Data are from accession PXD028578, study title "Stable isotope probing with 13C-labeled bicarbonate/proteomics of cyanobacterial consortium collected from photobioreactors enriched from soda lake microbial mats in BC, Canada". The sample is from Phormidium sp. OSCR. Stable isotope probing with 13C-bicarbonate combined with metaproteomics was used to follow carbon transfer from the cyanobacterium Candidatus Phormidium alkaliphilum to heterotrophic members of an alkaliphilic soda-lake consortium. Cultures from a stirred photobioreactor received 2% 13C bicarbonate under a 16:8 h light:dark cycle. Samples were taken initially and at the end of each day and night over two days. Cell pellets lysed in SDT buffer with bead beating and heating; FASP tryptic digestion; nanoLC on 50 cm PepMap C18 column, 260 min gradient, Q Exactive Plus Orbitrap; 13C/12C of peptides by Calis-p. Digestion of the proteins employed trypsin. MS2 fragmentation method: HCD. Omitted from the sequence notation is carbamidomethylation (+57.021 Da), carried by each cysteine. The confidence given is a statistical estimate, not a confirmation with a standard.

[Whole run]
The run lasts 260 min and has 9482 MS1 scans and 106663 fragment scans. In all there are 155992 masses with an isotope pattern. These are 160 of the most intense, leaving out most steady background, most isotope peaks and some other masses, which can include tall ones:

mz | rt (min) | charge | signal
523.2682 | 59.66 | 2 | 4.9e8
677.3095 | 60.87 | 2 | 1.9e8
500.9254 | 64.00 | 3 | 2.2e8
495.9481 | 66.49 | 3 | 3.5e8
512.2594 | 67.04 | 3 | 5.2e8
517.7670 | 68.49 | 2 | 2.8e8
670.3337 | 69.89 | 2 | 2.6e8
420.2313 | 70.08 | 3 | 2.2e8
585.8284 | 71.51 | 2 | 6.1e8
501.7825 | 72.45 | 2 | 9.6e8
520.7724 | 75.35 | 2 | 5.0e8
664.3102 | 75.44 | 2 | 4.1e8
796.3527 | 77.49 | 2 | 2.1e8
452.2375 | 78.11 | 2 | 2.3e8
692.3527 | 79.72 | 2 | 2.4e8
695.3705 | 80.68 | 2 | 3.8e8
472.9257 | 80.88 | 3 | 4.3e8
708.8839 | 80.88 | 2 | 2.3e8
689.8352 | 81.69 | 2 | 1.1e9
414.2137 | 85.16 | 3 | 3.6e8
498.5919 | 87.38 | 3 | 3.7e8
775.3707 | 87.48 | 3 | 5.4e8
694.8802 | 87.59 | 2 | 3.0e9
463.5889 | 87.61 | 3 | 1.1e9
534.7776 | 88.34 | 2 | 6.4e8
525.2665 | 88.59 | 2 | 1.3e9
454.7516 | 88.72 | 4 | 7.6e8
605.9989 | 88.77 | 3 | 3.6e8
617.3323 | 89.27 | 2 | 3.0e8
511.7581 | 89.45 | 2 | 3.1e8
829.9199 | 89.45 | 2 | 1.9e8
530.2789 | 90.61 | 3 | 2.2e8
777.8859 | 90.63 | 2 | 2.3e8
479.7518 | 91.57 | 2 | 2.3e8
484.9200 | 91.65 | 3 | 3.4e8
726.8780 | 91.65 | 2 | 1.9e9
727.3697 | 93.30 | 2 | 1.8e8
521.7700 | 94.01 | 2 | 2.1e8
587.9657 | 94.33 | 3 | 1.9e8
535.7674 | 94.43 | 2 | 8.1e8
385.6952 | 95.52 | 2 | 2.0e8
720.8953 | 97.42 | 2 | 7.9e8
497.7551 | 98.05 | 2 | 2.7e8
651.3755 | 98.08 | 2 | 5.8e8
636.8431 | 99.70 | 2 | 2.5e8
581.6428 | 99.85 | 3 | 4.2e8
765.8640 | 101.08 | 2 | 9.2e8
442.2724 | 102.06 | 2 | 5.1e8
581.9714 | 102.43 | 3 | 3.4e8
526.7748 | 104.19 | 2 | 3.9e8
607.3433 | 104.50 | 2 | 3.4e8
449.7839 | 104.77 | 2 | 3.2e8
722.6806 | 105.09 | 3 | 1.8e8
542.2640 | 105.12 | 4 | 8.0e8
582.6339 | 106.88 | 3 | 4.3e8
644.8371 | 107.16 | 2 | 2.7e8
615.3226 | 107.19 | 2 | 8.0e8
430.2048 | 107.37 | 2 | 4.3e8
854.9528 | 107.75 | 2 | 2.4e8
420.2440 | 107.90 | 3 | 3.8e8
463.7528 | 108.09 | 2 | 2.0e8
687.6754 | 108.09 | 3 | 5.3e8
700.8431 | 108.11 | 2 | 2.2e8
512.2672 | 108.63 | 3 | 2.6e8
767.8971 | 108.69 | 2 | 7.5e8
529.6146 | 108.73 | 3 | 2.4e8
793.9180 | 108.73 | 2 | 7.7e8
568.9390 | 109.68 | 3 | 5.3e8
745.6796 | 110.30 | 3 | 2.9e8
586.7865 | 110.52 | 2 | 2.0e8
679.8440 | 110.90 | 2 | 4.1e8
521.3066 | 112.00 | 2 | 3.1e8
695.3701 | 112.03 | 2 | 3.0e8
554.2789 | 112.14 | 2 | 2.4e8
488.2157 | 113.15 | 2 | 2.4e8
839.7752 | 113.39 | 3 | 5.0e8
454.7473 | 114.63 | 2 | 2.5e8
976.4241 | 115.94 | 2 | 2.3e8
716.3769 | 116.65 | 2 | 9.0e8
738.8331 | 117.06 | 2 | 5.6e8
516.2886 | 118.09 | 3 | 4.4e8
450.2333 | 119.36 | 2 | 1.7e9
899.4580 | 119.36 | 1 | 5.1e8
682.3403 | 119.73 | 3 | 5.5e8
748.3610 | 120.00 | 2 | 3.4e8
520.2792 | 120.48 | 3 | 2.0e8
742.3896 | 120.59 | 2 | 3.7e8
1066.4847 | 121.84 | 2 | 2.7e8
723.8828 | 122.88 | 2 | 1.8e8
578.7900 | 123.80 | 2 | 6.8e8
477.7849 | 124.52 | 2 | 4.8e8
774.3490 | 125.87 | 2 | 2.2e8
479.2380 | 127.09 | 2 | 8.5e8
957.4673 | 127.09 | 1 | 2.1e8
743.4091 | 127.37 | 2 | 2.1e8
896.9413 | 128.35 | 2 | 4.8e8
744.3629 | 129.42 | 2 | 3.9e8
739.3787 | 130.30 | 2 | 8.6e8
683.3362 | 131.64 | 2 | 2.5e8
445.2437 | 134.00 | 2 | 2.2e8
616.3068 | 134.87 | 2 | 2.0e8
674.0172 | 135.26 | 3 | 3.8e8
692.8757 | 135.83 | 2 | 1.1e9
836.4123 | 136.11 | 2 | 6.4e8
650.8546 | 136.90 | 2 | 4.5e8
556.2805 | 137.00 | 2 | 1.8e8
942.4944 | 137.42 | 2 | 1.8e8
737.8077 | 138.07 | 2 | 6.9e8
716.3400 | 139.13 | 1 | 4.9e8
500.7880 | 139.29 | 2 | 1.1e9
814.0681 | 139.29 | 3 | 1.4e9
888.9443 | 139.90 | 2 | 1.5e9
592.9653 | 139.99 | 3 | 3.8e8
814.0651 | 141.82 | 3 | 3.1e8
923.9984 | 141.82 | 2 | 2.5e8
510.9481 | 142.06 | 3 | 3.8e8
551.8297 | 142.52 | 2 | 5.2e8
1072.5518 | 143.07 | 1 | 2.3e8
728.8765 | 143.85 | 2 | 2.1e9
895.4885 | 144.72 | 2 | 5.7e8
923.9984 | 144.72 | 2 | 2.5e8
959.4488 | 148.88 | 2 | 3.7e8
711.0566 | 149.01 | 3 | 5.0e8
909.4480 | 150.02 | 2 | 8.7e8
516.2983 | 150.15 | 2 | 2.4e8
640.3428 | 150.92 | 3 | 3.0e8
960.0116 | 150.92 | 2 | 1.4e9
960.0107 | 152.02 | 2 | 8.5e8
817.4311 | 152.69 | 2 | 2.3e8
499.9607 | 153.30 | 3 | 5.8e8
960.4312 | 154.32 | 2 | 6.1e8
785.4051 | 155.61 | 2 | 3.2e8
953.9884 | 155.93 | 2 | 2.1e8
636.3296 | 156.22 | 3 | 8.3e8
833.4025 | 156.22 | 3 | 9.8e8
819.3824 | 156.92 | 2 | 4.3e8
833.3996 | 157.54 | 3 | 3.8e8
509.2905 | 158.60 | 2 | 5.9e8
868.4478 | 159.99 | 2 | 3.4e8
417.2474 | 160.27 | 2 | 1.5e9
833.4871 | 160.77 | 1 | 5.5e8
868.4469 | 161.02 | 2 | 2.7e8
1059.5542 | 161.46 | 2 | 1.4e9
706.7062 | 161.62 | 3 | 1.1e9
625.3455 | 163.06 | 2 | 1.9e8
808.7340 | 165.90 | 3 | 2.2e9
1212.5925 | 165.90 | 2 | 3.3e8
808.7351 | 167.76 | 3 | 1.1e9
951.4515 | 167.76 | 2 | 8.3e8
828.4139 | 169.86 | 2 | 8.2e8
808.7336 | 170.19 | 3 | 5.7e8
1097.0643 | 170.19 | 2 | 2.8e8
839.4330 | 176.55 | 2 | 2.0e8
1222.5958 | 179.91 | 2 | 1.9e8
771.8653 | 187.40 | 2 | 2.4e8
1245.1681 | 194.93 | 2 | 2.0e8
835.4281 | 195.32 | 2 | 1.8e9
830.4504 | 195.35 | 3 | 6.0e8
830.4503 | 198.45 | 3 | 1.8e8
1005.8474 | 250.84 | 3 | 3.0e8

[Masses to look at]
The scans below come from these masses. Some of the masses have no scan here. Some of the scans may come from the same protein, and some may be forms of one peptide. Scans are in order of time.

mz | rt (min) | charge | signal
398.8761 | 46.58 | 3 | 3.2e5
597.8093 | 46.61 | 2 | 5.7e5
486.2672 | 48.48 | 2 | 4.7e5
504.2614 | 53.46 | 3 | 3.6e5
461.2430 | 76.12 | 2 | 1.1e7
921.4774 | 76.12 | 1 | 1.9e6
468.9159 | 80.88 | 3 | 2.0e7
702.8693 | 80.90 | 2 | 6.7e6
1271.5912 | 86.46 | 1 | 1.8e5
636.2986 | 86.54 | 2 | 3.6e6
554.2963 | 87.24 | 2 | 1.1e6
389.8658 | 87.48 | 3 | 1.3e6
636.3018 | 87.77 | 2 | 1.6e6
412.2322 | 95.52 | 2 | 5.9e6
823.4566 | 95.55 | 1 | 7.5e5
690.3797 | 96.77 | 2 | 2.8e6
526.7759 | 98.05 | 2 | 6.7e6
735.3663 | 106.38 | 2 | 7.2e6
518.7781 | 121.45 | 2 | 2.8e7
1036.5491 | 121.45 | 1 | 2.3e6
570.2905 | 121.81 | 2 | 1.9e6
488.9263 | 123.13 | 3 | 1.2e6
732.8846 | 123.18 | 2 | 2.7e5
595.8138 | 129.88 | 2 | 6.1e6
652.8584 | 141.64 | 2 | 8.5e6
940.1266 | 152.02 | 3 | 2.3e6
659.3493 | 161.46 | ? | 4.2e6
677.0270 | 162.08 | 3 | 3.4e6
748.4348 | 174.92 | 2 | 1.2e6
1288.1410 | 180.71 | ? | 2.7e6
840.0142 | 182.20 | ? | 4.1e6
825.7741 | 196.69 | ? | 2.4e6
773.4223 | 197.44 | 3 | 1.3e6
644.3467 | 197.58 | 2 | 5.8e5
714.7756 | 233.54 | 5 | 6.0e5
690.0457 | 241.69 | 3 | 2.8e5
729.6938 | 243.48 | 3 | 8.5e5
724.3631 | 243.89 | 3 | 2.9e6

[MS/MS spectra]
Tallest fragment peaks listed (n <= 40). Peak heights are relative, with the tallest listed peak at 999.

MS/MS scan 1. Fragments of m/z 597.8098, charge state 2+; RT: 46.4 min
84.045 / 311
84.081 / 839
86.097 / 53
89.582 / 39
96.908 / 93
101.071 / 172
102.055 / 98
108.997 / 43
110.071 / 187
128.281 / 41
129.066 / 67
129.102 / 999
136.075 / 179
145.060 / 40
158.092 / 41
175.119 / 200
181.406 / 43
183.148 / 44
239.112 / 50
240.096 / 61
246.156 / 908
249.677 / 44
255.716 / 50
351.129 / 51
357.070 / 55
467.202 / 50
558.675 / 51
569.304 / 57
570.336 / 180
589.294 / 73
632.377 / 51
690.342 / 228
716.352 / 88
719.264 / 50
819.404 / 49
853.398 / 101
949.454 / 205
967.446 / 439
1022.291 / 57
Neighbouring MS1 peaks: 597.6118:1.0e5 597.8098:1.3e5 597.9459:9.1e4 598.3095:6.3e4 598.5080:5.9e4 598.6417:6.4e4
Proposed sequence: KVNYTVEDAR
Estimated confidence: near certain, 99%
Not ruled out: none found
Peak identities:
ion	m/z
imm E-H2O	84.05
imm K-NH3	84.08
imm E	102.06
imm Y	136.08
y1-NH3	158.09
y1	175.12
y2	246.16
y5	589.29
y6	690.34
y7	853.40
b8	949.45
y8	967.45

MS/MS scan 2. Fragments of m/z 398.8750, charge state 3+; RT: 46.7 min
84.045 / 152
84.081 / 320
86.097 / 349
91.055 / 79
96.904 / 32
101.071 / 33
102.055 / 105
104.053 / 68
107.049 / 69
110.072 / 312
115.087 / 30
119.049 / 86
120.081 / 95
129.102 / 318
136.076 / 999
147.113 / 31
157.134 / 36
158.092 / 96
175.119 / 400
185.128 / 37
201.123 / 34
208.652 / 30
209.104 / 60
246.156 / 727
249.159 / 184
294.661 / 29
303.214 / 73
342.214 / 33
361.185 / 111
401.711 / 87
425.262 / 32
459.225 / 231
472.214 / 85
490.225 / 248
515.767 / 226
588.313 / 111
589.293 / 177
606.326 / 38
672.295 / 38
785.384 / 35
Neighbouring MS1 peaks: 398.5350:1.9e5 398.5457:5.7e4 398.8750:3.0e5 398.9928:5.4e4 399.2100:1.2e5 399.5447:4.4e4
The same neutral mass as scan 1, in a different charge state and at about the same time. Shared peaks include scan 1's y1, y2 and y5.
Proposed sequence: KVNYTVEDAR
Estimated confidence: near certain, 99%
Not ruled out: none found
Peak identities:
ion	m/z
imm E-H2O	84.05
imm K-NH3	84.08
imm E	102.06
imm Y	136.08
y1-NH3	158.09
y1	175.12
int. TV	201.12
y2	246.16
b5-H2O++	294.66
b3	342.21
y3	361.19
y4-H2O	472.21
y4	490.23
b5-H2O	588.31
y5	589.29
b5	606.33

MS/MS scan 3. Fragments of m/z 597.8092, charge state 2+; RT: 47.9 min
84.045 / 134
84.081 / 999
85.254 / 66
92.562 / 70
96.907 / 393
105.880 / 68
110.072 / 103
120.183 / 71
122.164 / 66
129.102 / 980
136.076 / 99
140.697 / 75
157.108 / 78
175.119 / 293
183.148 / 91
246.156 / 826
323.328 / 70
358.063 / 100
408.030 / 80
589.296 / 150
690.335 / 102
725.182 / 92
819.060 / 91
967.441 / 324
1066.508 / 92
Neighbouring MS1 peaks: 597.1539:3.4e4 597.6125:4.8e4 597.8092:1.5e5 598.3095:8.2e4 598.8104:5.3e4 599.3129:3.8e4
Same neutral mass as scan 2, in a different charge state. The peaks in common include that scan's y1, y2 and y5.
Proposed sequence: KVNYTVEDAR
Estimated confidence: near certain, 99%
Not ruled out: none found
Peak identities:
ion	m/z
imm E-H2O	84.05
imm K-NH3	84.08
imm Y	136.08
y1-H2O	157.11
y1	175.12
y2	246.16
y5	589.30
y6	690.34
y8	967.44
y9	1066.51

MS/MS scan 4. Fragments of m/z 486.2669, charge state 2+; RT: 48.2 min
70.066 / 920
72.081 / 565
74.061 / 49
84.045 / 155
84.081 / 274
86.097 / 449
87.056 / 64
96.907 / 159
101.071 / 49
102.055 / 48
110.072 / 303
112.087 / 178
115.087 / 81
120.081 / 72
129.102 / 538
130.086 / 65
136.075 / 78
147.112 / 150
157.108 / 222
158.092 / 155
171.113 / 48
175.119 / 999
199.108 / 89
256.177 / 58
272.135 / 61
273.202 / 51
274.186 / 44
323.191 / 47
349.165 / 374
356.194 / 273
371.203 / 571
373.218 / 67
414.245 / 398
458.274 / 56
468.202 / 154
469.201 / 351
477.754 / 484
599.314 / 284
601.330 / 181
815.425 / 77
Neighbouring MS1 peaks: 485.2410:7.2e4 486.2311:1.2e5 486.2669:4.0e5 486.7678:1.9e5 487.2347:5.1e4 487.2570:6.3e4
Proposed sequence: RVDDLPTR
Estimated confidence: very likely, 95%
Not ruled out: none found
Peak identities:
ion	m/z
imm P	70.07
imm V	72.08
imm T	74.06
imm L/I	86.10
imm R-NH3	112.09
y1-H2O	157.11
y1-NH3	158.09
int. PT-CO	171.11
y1	175.12
int. PT	199.11
b2	256.18
y3-NH3	356.19
b3	371.20
y3	373.22
b4-NH3	469.20
precursor-NH3++	477.75
b5	599.31
y5	601.33
y7	815.43

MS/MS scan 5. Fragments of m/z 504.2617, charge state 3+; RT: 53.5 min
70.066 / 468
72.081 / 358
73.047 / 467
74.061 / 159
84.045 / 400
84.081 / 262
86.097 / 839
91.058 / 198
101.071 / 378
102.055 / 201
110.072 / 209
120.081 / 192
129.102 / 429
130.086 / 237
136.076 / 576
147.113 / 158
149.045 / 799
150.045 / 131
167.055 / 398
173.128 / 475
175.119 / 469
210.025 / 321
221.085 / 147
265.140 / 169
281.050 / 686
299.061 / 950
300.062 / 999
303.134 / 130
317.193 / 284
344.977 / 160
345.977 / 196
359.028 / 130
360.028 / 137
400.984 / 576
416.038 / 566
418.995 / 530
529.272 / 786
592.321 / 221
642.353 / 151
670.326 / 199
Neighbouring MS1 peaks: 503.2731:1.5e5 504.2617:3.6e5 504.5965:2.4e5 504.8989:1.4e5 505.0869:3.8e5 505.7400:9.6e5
Proposed sequence: QRGQAEAQLPDAAR
Estimated confidence: very likely, 90%
Not ruled out: none found
Peak identities:
ion	m/z
imm P	70.07
imm E-H2O	84.05
imm L/I	86.10
a1	101.07
imm E	102.06
y1	175.12
y5++	265.14
y3	317.19
y5	529.27
y6	642.35
b6	670.33

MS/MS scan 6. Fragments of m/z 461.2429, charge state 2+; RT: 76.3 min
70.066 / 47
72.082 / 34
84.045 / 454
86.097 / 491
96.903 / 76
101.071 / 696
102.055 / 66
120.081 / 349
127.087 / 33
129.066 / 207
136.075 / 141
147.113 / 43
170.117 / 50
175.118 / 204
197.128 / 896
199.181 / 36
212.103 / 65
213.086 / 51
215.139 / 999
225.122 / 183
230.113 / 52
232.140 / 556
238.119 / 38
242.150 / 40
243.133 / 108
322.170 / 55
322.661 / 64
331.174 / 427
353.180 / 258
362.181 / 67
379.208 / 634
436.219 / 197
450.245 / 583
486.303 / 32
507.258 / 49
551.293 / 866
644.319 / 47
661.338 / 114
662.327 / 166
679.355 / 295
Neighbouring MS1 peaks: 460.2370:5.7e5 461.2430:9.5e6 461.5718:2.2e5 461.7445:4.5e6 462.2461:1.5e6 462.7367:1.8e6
Proposed sequence: EIQTAFGR
Estimated confidence: near certain, 99%
Not ruled out: none found
Peak identities:
ion	m/z
imm E-H2O	84.05
imm L/I	86.10
imm Q	101.07
a1	102.06
imm F	120.08
y1	175.12
int. QT-H2O	212.10
a2	215.14
b2-H2O	225.12
int. QT	230.11
y2	232.14
int. IQ	242.15
b2	243.13
y6-H2O++	331.17
b3-H2O	353.18
y3-NH3	362.18
y3	379.21
y4	450.25
y5	551.29
y6-H2O	661.34
y6-NH3	662.33
y6	679.36

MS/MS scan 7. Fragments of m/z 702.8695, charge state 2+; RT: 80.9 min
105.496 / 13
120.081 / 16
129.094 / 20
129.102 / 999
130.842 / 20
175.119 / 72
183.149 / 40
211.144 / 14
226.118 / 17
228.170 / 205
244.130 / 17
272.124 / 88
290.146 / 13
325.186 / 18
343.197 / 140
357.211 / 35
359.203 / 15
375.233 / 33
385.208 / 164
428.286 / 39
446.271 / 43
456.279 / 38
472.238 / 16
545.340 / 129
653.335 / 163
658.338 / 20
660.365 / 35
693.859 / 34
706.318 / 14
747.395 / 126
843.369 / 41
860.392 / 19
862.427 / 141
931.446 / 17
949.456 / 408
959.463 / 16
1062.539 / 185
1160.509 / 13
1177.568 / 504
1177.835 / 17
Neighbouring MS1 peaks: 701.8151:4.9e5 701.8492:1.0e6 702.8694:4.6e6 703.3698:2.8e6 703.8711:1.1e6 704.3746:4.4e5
Proposed sequence: VKDLSDSDVASLR
Estimated confidence: near certain, 99%
Not ruled out: none found
Peak identities:
ion	m/z
y1	175.12
b2-NH3	211.14
b2	228.17
int. KD	244.13
b3-H2O	325.19
b3	343.20
int. KDL	357.21
y3	375.23
a4	428.29
y4	446.27
b4	456.28
y5	545.34
y12++	653.34
b6	658.34
y6	660.37
precursor-H2O++	693.86
y7	747.40
b8-NH3	843.37
b8	860.39
y8	862.43
y9-H2O	931.45
y9	949.46
b9	959.46
y10	1062.54
y11	1177.57

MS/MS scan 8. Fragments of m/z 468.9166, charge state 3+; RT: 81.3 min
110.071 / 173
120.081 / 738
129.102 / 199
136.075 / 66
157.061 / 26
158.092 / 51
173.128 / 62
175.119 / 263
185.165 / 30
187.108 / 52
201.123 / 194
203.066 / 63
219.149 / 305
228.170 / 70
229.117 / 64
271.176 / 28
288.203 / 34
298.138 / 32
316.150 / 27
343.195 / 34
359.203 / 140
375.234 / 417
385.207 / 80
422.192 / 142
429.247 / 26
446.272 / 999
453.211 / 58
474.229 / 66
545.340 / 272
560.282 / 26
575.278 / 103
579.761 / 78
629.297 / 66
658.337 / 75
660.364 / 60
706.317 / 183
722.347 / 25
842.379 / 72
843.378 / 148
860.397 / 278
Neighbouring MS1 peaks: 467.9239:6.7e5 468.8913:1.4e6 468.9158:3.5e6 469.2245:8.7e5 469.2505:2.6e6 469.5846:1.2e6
Same neutral mass as scan 7, in a different charge state and at about the same time. The peaks in common include scan 7's b3, b6, b8, y1, y3, y4, y5 and y6.
Proposed sequence: VKDLSDSDVASLR
Estimated confidence: near certain, 98%
Not ruled out: none found
Peak identities:
ion	m/z
y1-NH3	158.09
int. LS-CO	173.13
y1	175.12
int. LS	201.12
int. SD	203.07
b2	228.17
int. DL	229.12
y2-NH3	271.18
y2	288.20
int. DLS-H2O	298.14
int. DLS	316.15
b3	343.20
y3	375.23
b8-NH3++	422.19
y4-NH3	429.25
y4	446.27
y5	545.34
b6	658.34
y6	660.36
b8-H2O	842.38
b8-NH3	843.38
b8	860.40

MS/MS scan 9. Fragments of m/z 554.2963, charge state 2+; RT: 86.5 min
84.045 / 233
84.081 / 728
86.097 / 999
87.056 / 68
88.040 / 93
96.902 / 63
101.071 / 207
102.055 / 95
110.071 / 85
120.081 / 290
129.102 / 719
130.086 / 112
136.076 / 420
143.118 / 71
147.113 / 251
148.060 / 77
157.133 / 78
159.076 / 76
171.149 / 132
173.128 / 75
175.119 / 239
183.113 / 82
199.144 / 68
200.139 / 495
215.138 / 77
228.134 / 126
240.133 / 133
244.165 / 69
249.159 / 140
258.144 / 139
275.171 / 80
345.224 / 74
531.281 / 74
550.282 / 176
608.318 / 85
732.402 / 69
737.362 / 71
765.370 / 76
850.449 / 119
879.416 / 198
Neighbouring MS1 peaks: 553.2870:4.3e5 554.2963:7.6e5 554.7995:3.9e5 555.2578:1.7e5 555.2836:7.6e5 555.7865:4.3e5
Proposed sequence: KELEWFQK
Estimated confidence: near certain, 99%
Not ruled out: none found
Peak identities:
ion	m/z
imm E-H2O	84.05
imm K-NH3	84.08
imm L/I	86.10
imm Q	101.07
imm E	102.06
imm F	120.08
y1-H2O	129.10
y1-NH3	130.09
y1	147.11
b2-H2O	240.13
b2	258.14
y2	275.17
y4	608.32
y5	737.36
y6	850.45

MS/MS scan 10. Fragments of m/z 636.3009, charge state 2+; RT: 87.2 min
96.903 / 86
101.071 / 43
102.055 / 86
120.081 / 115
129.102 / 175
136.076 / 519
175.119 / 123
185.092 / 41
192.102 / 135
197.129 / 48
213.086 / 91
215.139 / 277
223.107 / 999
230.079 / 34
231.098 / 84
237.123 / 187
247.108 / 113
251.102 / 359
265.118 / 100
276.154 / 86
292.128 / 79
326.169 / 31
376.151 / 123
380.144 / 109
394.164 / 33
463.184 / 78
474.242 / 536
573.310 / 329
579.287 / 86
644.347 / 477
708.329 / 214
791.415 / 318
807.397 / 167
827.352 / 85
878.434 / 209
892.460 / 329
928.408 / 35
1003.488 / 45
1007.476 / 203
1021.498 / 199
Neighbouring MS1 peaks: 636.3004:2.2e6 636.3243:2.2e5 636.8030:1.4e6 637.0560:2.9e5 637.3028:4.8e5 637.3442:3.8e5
Proposed sequence: SYETFAVGQNR
Estimated confidence: very likely, 90%
Not ruled out: none found
Peak identities:
ion	m/z
imm Q	101.07
imm E	102.06
imm F	120.08
imm Y	136.08
y1	175.12
int. ET-H2O	213.09
a2	223.11
int. ET	231.10
b2	251.10
int. YET-H2O	376.15
b3	380.14
int. YET	394.16
b4-H2O	463.18
y4	474.24
y5	573.31
y6	644.35
y7	791.42
y8	892.46
y9-H2O	1003.49
y9	1021.50

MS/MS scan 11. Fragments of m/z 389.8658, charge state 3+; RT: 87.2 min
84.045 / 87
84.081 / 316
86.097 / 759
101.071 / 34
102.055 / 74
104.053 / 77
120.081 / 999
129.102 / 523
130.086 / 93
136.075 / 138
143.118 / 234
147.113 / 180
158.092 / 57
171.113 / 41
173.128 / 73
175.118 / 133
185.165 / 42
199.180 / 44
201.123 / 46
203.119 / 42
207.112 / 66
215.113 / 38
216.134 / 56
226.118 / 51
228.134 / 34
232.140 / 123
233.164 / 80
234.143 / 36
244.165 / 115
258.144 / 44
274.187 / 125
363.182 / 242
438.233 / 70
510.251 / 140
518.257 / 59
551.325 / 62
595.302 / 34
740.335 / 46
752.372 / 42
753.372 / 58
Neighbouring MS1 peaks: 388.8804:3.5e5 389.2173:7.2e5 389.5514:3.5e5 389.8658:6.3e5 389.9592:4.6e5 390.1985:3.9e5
Proposed sequence: ADKITEFMGR
Estimated confidence: near certain, 99%
Not ruled out: none found
Peak identities:
ion	m/z
imm E-H2O	84.05
imm K-NH3	84.08
imm L/I	86.10
imm E	102.06
imm M	104.05
imm F	120.08
y1-NH3	158.09
y1	175.12
y2-NH3	215.11
y2	232.14
y3	363.18
y4	510.25
y6	740.34

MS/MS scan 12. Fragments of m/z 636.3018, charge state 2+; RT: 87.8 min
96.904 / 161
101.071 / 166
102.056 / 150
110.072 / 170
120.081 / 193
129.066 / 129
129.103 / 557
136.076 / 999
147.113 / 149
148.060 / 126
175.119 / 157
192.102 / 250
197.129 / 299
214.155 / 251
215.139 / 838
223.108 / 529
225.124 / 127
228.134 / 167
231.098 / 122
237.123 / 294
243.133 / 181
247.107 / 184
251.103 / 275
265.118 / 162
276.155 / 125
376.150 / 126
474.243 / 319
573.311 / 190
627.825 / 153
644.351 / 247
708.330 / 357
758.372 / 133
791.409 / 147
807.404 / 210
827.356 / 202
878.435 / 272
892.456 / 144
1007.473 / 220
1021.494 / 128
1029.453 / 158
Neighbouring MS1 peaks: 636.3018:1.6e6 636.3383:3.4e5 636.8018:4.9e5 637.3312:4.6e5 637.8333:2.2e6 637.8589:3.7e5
The same precursor as scan 10. The peaks in common include that scan's b2, y1, y4, y5, y6, y7, y8 and y9.
Proposed sequence: SYETFAVGQNR
Estimated confidence: near certain, 99%
Not ruled out: none found
Peak identities:
ion	m/z
imm Q	101.07
imm E	102.06
imm F	120.08
imm Y	136.08
y1	175.12
a2	223.11
int. AVG	228.13
b2	251.10
y4	474.24
y5	573.31
y6	644.35
y7	791.41
y8	892.46
y9	1021.49

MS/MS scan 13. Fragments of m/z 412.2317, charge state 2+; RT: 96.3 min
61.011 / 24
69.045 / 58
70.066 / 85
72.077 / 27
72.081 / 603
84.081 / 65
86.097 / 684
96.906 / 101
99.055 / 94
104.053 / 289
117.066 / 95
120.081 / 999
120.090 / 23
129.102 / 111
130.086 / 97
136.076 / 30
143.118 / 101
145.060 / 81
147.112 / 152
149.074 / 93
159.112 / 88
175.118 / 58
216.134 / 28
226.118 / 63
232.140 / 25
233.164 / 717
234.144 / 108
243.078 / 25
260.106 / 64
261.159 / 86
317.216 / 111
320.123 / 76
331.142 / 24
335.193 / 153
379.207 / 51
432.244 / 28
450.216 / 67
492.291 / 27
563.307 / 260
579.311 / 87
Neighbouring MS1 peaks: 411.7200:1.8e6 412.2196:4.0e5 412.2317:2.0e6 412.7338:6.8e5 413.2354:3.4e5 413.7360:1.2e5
Proposed sequence: FILDTSK
Estimated confidence: near certain, 99%
Not ruled out: none found
Peak identities:
ion	m/z
imm K-NH3	84.08
imm L/I	86.10
imm F	120.08
y1-H2O	129.10
y1-NH3	130.09
y1	147.11
y2-H2O	216.13
a2	233.16
y2	234.14
b2	261.16
y3	335.19
y4	450.22
y5	563.31

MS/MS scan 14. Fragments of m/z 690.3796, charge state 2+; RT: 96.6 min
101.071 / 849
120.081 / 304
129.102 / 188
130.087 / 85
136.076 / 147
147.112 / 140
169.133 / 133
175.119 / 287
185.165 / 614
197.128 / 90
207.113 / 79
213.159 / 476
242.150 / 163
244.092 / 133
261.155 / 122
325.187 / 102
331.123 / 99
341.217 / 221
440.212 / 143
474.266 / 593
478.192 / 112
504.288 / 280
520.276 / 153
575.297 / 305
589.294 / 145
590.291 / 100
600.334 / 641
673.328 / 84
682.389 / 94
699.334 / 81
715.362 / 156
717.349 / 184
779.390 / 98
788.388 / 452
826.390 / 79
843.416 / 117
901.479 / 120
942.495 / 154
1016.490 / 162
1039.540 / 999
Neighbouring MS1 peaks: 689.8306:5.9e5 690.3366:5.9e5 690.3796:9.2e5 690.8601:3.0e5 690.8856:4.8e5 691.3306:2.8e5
Proposed sequence: VLQPVQDPELNK
Estimated confidence: near certain, 99%
Not ruled out: none found
Peak identities:
ion	m/z
imm Q	101.07
y1-H2O	129.10
y1-NH3	130.09
y1	147.11
int. PV-CO	169.13
a2	185.17
int. PV	197.13
b2	213.16
int. LQ	242.15
int. QD	244.09
y2	261.16
int. QPV	325.19
b3	341.22
int. PVQD	440.21
y9++	520.28
y10-H2O++	575.30
y5	600.33
y6	715.36
y7-NH3	826.39
y7	843.42
y8	942.50
y9	1039.54
Apparently also in the isolation window: FSQDLAQDPTTR (2+), giving y1 175.12, y4 474.27, b4 478.19, y5 589.29, y6 717.35, y7 788.39

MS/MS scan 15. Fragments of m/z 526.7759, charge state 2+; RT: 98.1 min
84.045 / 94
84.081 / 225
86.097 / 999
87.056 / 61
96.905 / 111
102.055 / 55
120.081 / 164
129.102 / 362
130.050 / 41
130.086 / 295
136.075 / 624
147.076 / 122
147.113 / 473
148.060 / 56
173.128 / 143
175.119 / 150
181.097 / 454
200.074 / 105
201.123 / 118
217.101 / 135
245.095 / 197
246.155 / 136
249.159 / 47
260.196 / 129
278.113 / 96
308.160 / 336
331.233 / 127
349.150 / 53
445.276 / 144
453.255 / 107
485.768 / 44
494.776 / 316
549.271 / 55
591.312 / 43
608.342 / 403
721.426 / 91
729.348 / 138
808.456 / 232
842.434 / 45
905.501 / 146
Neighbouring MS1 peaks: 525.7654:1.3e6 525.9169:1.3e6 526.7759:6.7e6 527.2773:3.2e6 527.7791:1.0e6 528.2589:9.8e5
Proposed sequence: M(ox)PSIYNALK
Estimated confidence: near certain, 99%
Not ruled out: none found
Peak identities:
ion	m/z
imm K-NH3	84.08
imm L/I	86.10
imm N	87.06
y1-H2O	129.10
y1-NH3	130.09
imm Y	136.08
y1	147.11
int. SI-CO	173.13
b2-CH4SO	181.10
int. SI	201.12
a2	217.10
b2	245.10
y2	260.20
int. YN	278.11
y3	331.23
int. YNA	349.15
y4	445.28
y8++	453.26
precursor-CH4SO++	494.78
y5-NH3	591.31
y5	608.34
y6	721.43
y7	808.46
b8-CH4SO	842.43
y8	905.50

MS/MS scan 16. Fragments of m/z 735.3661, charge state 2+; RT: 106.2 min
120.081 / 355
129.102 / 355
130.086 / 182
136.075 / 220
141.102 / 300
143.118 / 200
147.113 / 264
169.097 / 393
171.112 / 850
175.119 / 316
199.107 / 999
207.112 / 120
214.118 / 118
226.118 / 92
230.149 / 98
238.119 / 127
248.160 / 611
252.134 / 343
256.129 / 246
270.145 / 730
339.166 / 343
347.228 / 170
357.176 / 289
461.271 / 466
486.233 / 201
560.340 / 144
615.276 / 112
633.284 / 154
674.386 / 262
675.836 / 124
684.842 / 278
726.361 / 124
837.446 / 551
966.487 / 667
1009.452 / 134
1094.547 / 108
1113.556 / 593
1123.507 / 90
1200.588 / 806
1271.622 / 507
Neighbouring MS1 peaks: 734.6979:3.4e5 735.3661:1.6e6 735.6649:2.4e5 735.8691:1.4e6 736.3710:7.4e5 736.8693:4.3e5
Proposed sequence: TPASFEYNVNVTK
Estimated confidence: near certain, 99%
Not ruled out: none found
Peak identities:
ion	m/z
imm F	120.08
y1-H2O	129.10
y1-NH3	130.09
imm Y	136.08
int. PA-CO	141.10
y1	147.11
int. PA	169.10
a2	171.11
b2	199.11
int. NV	214.12
y2-H2O	230.15
int. PAS-H2O	238.12
y2	248.16
b3-H2O	252.13
int. PAS	256.13
b3	270.15
b4-H2O	339.17
y3	347.23
b4	357.18
y4	461.27
b5-H2O	486.23
y5	560.34
b6-H2O	615.28
b6	633.28
y6	674.39
y12-H2O++	675.84
y12++	684.84
precursor-H2O++	726.36
y7	837.45
y8	966.49
y9	1113.56
b10	1123.51
y10	1200.59
y11	1271.62

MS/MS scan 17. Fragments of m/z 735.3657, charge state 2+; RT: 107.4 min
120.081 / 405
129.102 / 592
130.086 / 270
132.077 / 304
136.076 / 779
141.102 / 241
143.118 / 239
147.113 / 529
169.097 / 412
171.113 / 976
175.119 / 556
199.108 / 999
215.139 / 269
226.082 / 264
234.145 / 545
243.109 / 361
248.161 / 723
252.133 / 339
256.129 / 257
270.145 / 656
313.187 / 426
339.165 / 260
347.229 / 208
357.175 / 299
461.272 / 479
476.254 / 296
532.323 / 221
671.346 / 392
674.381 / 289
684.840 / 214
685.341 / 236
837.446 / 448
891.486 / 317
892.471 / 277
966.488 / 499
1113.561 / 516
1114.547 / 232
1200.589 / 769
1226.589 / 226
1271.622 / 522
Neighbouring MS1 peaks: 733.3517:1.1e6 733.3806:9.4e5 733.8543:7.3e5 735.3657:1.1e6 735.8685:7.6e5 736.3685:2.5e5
The same precursor as scan 16. Shared peaks include scan 16's y4, y6, y7, y8, y9, y10, y11 and y12++.
Proposed sequence: TPASFEYNVNVTK
Estimated confidence: near certain, 99%
Not ruled out: none found
Peak identities:
ion	m/z
imm F	120.08
y1-H2O	129.10
y1-NH3	130.09
imm Y	136.08
int. PA-CO	141.10
y1	147.11
int. PA	169.10
a2	171.11
b2	199.11
y2	248.16
b3-H2O	252.13
int. PAS	256.13
b3	270.15
int. VNV	313.19
b4-H2O	339.17
y3	347.23
b4	357.18
y4	461.27
y6	674.38
y12++	684.84
y12++ iso1	685.34
y7	837.45
y8	966.49
y9	1113.56
y10	1200.59
y11	1271.62

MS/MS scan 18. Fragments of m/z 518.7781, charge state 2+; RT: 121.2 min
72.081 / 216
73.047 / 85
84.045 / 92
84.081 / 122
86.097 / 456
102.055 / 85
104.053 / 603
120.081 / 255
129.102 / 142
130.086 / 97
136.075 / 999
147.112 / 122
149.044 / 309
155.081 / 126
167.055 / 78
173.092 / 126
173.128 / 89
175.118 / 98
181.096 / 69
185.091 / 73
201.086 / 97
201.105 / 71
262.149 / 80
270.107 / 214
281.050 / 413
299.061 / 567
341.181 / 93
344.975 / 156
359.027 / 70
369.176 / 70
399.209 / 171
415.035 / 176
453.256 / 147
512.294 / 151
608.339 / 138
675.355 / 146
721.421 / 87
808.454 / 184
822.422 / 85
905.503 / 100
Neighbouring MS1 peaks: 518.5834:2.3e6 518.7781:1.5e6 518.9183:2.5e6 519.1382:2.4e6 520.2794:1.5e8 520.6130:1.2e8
Relative to scan 15, this peptide measures about 16.00 Da lighter. Shared peaks include that scan's y1, y5, y6, y7, y8 and y8++.
Proposed sequence: MPSIYNALK
Estimated confidence: near certain, 99%
Not ruled out: none found
Peak identities:
ion	m/z
imm K-NH3	84.08
imm L/I	86.10
imm M	104.05
y1-H2O	129.10
y1-NH3	130.09
imm Y	136.08
y1	147.11
int. PS	185.09
a2	201.11
y8++	453.26
y5	608.34
y6	721.42
y7	808.45
y8	905.50

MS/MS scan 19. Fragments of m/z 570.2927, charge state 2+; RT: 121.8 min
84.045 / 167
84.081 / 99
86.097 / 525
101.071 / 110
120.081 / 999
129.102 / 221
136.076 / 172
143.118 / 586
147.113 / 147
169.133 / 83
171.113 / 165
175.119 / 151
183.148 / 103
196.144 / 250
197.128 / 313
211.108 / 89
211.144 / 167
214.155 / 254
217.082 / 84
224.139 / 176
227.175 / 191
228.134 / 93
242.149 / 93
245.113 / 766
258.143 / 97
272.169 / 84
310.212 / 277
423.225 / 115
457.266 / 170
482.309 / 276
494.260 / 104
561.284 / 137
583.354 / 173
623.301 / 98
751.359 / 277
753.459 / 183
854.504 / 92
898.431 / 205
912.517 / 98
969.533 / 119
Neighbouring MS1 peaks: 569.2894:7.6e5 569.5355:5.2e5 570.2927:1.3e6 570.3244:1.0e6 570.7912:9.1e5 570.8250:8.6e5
Proposed sequence: QLFGAEAFEK
Estimated confidence: near certain, 99%
Not ruled out: none found
Peak identities:
ion	m/z
imm E-H2O	84.05
imm K-NH3	84.08
imm L/I	86.10
a1	101.07
imm F	120.08
y1-H2O	129.10
y1	147.11
a2	214.16
b2-H2O	224.14
b2	242.15
y2-H2O	258.14
y3	423.23
y4	494.26
precursor-H2O++	561.28
y5	623.30
y7	751.36
y8	898.43

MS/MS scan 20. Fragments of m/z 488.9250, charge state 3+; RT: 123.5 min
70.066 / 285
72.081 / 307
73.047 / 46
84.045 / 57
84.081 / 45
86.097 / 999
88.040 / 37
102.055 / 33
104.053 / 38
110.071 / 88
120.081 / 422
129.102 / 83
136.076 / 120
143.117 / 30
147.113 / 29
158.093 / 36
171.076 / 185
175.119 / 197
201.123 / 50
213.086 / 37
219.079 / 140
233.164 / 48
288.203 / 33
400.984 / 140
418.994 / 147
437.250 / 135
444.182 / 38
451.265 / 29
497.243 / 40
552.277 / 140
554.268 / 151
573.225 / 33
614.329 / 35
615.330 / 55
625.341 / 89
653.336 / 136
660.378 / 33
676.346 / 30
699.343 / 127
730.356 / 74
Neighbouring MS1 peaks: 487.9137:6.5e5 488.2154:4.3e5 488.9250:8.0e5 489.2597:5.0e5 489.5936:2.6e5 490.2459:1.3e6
Proposed sequence: RQPDGVLFDYVR
Estimated confidence: near certain, 99%
Not ruled out: none found
Protein: Glycosyl hydrolase-like 10 domain-containing protein (NIES30_05930, A0A1U7J9Z2, Phormidium tenue)
Peak identities:
ion	m/z
imm P	70.07
imm V	72.08
imm Q-NH3	84.05
imm L/I	86.10
imm D	88.04
imm F	120.08
imm Y	136.08
y1-NH3	158.09
y1	175.12
int. PD	213.09
y3	437.25
b4	497.24
y4	552.28
b5	554.27
a6	625.34
b6	653.34
y5	699.34

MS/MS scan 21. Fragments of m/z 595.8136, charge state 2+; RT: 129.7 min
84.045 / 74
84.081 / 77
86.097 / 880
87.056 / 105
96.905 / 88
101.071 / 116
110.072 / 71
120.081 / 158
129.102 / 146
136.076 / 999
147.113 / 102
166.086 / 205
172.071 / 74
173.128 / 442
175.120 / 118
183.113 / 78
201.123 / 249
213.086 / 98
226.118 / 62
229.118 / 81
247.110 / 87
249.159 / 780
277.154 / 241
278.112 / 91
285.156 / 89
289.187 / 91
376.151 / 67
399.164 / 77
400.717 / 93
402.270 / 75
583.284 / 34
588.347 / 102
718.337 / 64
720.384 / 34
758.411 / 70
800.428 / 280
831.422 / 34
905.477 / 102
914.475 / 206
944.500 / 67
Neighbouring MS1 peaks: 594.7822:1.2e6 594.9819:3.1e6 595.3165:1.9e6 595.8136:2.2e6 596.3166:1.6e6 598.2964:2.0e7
Proposed sequence: LYNPDWLAAK
Estimated confidence: near certain, 99%
Not ruled out: none found
Peak identities:
ion	m/z
imm K-NH3	84.08
imm L/I	86.10
imm N	87.06
y1-H2O	129.10
imm Y	136.08
y1	147.11
y2-NH3	201.12
int. PD	213.09
a2	249.16
b2	277.15
int. YN	278.11
y3	289.19
int. PDW	399.16
y7++	400.72
y4	402.27
int. PDWLA	583.28
y5	588.35
y7	800.43
y8	914.48

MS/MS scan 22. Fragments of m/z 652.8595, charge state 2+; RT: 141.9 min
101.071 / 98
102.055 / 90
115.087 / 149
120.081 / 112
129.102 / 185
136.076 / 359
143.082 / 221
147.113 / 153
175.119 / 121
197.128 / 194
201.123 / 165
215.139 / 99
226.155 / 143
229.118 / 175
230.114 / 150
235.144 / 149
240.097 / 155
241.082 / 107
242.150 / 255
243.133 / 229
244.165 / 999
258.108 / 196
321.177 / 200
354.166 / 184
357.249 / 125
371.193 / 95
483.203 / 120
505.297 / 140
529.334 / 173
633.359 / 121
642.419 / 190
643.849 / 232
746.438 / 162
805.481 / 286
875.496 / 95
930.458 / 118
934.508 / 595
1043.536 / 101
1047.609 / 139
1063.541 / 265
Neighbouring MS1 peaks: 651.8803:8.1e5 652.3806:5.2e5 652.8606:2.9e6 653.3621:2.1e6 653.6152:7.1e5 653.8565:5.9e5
Proposed sequence: QELEYLTALPK
Estimated confidence: near certain, 99%
Not ruled out: none found
Peak identities:
ion	m/z
a1	101.07
imm E	102.06
y1-H2O	129.10
imm Y	136.08
y1	147.11
int. LT-H2O	197.13
int. LT	215.14
y2-H2O	226.16
a2	230.11
b2-H2O	240.10
b2-NH3	241.08
int. EL	243.13
y2	244.17
b2	258.11
b3-NH3	354.17
y3	357.25
b3	371.19
b4-NH3	483.20
y5	529.33
y6	642.42
precursor-H2O++	643.85
y7	805.48
b8-H2O	930.46
b9-H2O	1043.54
y9	1047.61
Apparently also in the isolation window: AAVEGMLQALSSK (2+), giving b2 143.08, b3 242.15, y3 321.18, y5 505.30, y6 633.36, y7 746.44, y9 934.51, y10 1063.54

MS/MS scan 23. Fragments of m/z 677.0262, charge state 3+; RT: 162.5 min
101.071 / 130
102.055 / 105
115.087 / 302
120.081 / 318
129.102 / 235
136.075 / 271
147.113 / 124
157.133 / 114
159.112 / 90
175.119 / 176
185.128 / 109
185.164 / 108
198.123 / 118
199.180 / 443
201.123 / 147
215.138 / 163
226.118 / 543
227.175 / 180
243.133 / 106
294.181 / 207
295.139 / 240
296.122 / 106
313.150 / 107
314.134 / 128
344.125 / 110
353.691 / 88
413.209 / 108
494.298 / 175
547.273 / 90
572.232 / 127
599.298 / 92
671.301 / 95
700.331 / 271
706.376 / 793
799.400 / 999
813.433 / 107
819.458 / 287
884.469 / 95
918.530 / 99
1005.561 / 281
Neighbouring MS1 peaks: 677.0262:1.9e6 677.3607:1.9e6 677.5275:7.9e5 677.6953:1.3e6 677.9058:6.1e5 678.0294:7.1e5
Proposed sequence: LLEIANAYEQATLWHTR
Estimated confidence: very likely, 90%
Not ruled out: none found
Peak identities:
ion	m/z
imm Q	101.07
imm E	102.06
imm Y	136.08
y1	175.12
a2	199.18
b2	227.18
y4	599.30
y6	813.43
y7	884.47

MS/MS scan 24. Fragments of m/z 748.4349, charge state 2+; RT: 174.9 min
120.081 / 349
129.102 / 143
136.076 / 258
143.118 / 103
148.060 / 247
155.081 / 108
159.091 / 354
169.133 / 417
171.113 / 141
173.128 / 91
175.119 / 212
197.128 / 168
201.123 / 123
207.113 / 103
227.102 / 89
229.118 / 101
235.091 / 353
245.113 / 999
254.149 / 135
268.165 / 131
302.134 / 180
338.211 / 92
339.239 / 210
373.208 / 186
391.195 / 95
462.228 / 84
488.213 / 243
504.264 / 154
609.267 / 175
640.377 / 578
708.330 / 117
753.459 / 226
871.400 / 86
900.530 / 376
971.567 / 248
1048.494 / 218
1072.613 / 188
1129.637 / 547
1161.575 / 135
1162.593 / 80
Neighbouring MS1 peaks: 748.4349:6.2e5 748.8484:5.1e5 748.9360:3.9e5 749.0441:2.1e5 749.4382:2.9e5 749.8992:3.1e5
Proposed sequence: LGPVGTAFLPSALPR
Estimated confidence: near certain, 99%
Not ruled out: none found
Peak identities:
ion	m/z
imm F	120.08
a2	143.12
b2	171.11
y1	175.12
int. GPV	254.15
b3	268.17
y6	640.38
y7	753.46
y8	900.53
y9	971.57
y10	1072.61
y11	1129.64

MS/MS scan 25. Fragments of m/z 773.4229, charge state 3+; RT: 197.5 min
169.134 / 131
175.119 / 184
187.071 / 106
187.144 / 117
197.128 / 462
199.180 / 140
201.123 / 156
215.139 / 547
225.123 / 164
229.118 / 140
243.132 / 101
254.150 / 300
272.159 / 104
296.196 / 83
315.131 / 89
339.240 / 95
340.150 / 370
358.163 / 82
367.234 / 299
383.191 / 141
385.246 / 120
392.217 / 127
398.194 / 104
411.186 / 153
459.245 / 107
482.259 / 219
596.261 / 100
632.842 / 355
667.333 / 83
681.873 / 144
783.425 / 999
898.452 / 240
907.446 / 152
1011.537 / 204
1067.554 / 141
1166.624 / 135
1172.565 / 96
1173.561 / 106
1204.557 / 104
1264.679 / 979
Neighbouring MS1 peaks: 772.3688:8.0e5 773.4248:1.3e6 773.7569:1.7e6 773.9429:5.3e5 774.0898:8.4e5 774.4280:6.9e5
Proposed sequence: EIDAQGLTLLPGVIDPQVHFR
Estimated confidence: very likely, 90%
Not ruled out: none found
Peak identities:
ion	m/z
y1	175.12
int. DA	187.07
int. ID-CO	201.12
a2	215.14
b2-H2O	225.12
int. ID	229.12
b2	243.13
int. PGV	254.15
int. GLT	272.16
int. DAQ	315.13
b3-H2O	340.15
b3	358.16
int. LPGV	367.23
int. GLTL	385.25
y6++	392.22
b4-H2O	411.19
y3	459.25
int. PGVID	482.26
b6-H2O	596.26
y11++	632.84
y6	783.43
y7	898.45
y8	1011.54
y11	1264.68

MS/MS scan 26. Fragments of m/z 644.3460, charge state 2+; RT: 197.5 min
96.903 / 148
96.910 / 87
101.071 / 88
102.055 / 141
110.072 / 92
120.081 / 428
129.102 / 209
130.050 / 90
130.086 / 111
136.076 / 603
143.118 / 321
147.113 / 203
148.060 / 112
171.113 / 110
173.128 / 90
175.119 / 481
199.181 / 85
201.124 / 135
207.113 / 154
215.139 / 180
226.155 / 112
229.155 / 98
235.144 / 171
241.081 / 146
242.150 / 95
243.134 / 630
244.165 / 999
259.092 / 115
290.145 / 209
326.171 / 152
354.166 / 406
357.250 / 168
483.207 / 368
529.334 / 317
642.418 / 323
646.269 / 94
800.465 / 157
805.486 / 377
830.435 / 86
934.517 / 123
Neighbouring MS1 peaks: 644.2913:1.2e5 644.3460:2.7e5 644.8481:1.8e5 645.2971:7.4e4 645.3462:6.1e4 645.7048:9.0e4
Compared with scan 22, the neutral mass is about 17.03 Da lighter. Shared peaks include scan 22's y1, y2, y3, y5, y6 and y7. Moved by the same mass: that scan's b2 to 241.08, b3 to 354.17.
Proposed sequence: (pyro)-QELEYLTALPK
Estimated confidence: near certain, 99%
Not ruled out: none found
Peak identities:
ion	m/z
imm Q	101.07
imm E	102.06
y1-H2O	129.10
y1-NH3	130.09
imm Y	136.08
y1	147.11
int. LT	215.14
y2-H2O	226.16
b2	241.08
int. EL	243.13
y2	244.17
a3	326.17
b3	354.17
y3	357.25
b4	483.21
y5	529.33
y6	642.42
b5	646.27
y7	805.49
y8	934.52

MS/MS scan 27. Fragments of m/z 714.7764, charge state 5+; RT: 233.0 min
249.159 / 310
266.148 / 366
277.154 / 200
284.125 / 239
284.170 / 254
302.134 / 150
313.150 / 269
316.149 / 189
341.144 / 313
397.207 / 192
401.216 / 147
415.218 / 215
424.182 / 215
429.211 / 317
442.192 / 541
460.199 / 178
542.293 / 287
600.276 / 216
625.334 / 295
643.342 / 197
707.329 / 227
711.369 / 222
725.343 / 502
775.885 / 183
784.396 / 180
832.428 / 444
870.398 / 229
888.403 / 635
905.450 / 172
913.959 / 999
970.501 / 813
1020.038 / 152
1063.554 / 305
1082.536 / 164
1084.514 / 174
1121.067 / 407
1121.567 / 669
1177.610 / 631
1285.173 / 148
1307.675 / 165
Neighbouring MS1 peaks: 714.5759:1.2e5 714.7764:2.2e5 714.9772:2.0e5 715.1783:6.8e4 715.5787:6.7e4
Proposed sequence: ETGATPPAYITILDSVIYLENPKHYEKQLHK via the M+1 peak
Estimated confidence: toss-up, 60%
Not ruled out: none of these [toss-up, 40%]
Peak identities:
ion	m/z
int. PPA	266.15
y2	284.17
int. LDS	316.15
b4-H2O	341.14
int. PPAY	429.21
b5-H2O	442.19
b5	460.20
int. PPAYI	542.29
b8-H2O	707.33
y11++	711.37
b8	725.34
y12++	775.89
y13++	832.43
b9-H2O	870.40
b9	888.40
y14-NH3++	905.45
y14++	913.96
y15++	970.50
y16++	1020.04
y17++	1063.55
b11-H2O	1084.51
y18++	1121.07
y18++ iso1	1121.57
y19++	1177.61

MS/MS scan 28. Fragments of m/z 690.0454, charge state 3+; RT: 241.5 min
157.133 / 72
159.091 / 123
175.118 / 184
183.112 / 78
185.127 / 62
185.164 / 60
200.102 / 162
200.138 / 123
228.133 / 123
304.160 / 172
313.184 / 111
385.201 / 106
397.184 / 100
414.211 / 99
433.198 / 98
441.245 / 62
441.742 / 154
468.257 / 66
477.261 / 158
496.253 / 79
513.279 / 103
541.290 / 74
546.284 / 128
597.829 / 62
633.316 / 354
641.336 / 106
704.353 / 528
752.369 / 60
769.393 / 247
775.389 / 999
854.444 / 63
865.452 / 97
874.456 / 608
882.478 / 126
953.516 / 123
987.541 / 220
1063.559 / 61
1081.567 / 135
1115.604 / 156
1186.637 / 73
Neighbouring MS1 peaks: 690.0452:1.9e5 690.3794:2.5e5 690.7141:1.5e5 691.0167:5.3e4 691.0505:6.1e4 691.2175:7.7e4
Proposed sequence: QVWVQQLAQLVAASLEER
Estimated confidence: near certain, 99%
Not ruled out: none found
Peak identities:
ion	m/z
int. LA-CO	157.13
imm W	159.09
y1	175.12
int. LA	185.13
int. AQ	200.10
a2	200.14
b2	228.13
y2	304.16
int. QLA	313.18
b3-NH3	397.18
b3	414.21
y3	433.20
int. QQLA	441.25
b4-NH3	496.25
b4	513.28
y4	546.28
y5	633.32
b5	641.34
y6	704.35
b6-NH3	752.37
b6	769.39
y7	775.39
b7-NH3	865.45
y8	874.46
b7	882.48
b8	953.52
y9	987.54
b9-H2O	1063.56
b9	1081.57
y10	1115.60
y11	1186.64

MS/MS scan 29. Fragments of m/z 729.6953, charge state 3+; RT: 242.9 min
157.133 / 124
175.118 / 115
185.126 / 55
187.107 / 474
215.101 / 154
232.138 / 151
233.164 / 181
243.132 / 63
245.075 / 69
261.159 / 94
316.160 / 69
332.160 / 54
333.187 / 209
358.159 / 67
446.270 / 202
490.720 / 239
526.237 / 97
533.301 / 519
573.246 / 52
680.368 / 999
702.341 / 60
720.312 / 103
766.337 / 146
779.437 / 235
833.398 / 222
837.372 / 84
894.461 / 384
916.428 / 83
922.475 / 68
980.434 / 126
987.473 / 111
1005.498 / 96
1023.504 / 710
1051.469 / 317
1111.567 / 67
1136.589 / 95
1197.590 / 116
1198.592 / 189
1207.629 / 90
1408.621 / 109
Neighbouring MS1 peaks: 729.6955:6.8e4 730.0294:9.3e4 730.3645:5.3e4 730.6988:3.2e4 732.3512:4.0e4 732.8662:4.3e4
Proposed sequence: not identified

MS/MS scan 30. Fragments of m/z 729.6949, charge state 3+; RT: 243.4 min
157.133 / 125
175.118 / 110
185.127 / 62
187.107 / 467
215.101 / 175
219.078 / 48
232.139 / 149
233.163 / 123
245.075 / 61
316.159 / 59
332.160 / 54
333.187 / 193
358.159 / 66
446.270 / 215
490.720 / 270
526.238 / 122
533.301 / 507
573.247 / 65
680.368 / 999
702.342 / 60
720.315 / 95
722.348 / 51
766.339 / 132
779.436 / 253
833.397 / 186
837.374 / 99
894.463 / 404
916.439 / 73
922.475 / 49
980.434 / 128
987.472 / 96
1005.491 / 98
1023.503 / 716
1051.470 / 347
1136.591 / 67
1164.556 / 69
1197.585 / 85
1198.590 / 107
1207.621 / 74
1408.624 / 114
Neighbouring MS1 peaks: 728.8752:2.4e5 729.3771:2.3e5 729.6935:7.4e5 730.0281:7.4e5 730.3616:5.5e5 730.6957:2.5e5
Proposed sequence: none found

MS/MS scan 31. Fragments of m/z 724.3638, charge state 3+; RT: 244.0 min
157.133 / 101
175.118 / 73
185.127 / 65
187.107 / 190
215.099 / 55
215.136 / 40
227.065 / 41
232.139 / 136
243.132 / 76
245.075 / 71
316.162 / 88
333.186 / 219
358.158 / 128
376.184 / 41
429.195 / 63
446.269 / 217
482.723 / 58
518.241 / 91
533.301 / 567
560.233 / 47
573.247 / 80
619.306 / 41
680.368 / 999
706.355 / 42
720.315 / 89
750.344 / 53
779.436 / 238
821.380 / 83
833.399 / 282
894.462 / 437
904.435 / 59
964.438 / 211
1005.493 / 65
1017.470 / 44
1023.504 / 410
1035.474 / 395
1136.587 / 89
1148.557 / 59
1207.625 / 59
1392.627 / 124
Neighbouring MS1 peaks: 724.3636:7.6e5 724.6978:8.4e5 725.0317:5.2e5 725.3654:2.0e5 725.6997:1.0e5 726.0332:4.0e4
Proposed sequence: no reliable match

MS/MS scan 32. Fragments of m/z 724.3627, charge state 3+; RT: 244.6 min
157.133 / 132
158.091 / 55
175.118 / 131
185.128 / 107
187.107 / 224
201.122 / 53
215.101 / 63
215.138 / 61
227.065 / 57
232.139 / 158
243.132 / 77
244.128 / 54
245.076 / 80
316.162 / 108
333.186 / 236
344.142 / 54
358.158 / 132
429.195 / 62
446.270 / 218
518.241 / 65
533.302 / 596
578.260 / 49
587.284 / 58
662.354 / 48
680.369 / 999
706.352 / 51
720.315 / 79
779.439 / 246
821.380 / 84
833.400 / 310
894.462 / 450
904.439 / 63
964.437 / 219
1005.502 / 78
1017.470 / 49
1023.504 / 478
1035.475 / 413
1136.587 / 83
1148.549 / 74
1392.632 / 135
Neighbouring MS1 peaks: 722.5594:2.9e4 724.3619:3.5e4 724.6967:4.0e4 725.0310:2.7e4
Proposed sequence: no confident match

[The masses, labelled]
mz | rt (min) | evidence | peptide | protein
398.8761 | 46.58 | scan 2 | KVNYTVEDAR | -
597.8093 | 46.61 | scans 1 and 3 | KVNYTVEDAR | -
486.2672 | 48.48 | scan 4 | RVDDLPTR | -
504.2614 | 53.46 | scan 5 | QRGQAEAQLPDAAR | -
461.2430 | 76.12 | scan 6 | EIQTAFGR | -
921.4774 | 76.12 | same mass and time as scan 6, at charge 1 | EIQTAFGR | -
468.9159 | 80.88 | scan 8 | VKDLSDSDVASLR | -
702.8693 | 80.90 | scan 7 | VKDLSDSDVASLR | -
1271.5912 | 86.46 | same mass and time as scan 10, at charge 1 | SYETFAVGQNR | -
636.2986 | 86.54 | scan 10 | SYETFAVGQNR | -
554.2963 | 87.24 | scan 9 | KELEWFQK | -
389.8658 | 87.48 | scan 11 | ADKITEFMGR | -
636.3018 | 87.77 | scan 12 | SYETFAVGQNR | -
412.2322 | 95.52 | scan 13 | FILDTSK | -
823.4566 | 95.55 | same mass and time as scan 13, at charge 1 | FILDTSK | -
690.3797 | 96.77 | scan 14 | VLQPVQDPELNK | -
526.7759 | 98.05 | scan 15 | M(ox)PSIYNALK | -
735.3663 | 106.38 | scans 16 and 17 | TPASFEYNVNVTK | -
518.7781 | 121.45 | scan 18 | MPSIYNALK | -
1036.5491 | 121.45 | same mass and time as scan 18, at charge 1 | MPSIYNALK | -
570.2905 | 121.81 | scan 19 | QLFGAEAFEK | -
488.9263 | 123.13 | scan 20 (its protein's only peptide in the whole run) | RQPDGVLFDYVR | Glycosyl hydrolase-like 10 domain-containing protein (A0A1U7J9Z2) (rests on one peptide)
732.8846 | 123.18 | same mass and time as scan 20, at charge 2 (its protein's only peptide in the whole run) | RQPDGVLFDYVR | Glycosyl hydrolase-like 10 domain-containing protein (A0A1U7J9Z2) (rests on one peptide)
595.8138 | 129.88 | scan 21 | LYNPDWLAAK | -
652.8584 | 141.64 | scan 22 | QELEYLTALPK | -
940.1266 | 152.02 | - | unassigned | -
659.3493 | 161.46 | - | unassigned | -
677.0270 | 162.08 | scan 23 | LLEIANAYEQATLWHTR | -
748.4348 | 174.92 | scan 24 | LGPVGTAFLPSALPR | -
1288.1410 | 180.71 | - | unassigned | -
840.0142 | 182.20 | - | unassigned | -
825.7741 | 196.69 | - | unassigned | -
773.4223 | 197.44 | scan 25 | EIDAQGLTLLPGVIDPQVHFR | -
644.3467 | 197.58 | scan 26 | (pyro)-QELEYLTALPK | -
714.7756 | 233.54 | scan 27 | ETGATPPAYITILDSVIYLENPKHYEKQLHK via the M+1 peak (uncertain) | -
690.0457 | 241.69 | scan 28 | QVWVQQLAQLVAASLEER | -
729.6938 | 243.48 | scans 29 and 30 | unassigned | -
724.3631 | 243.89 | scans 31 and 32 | unassigned | -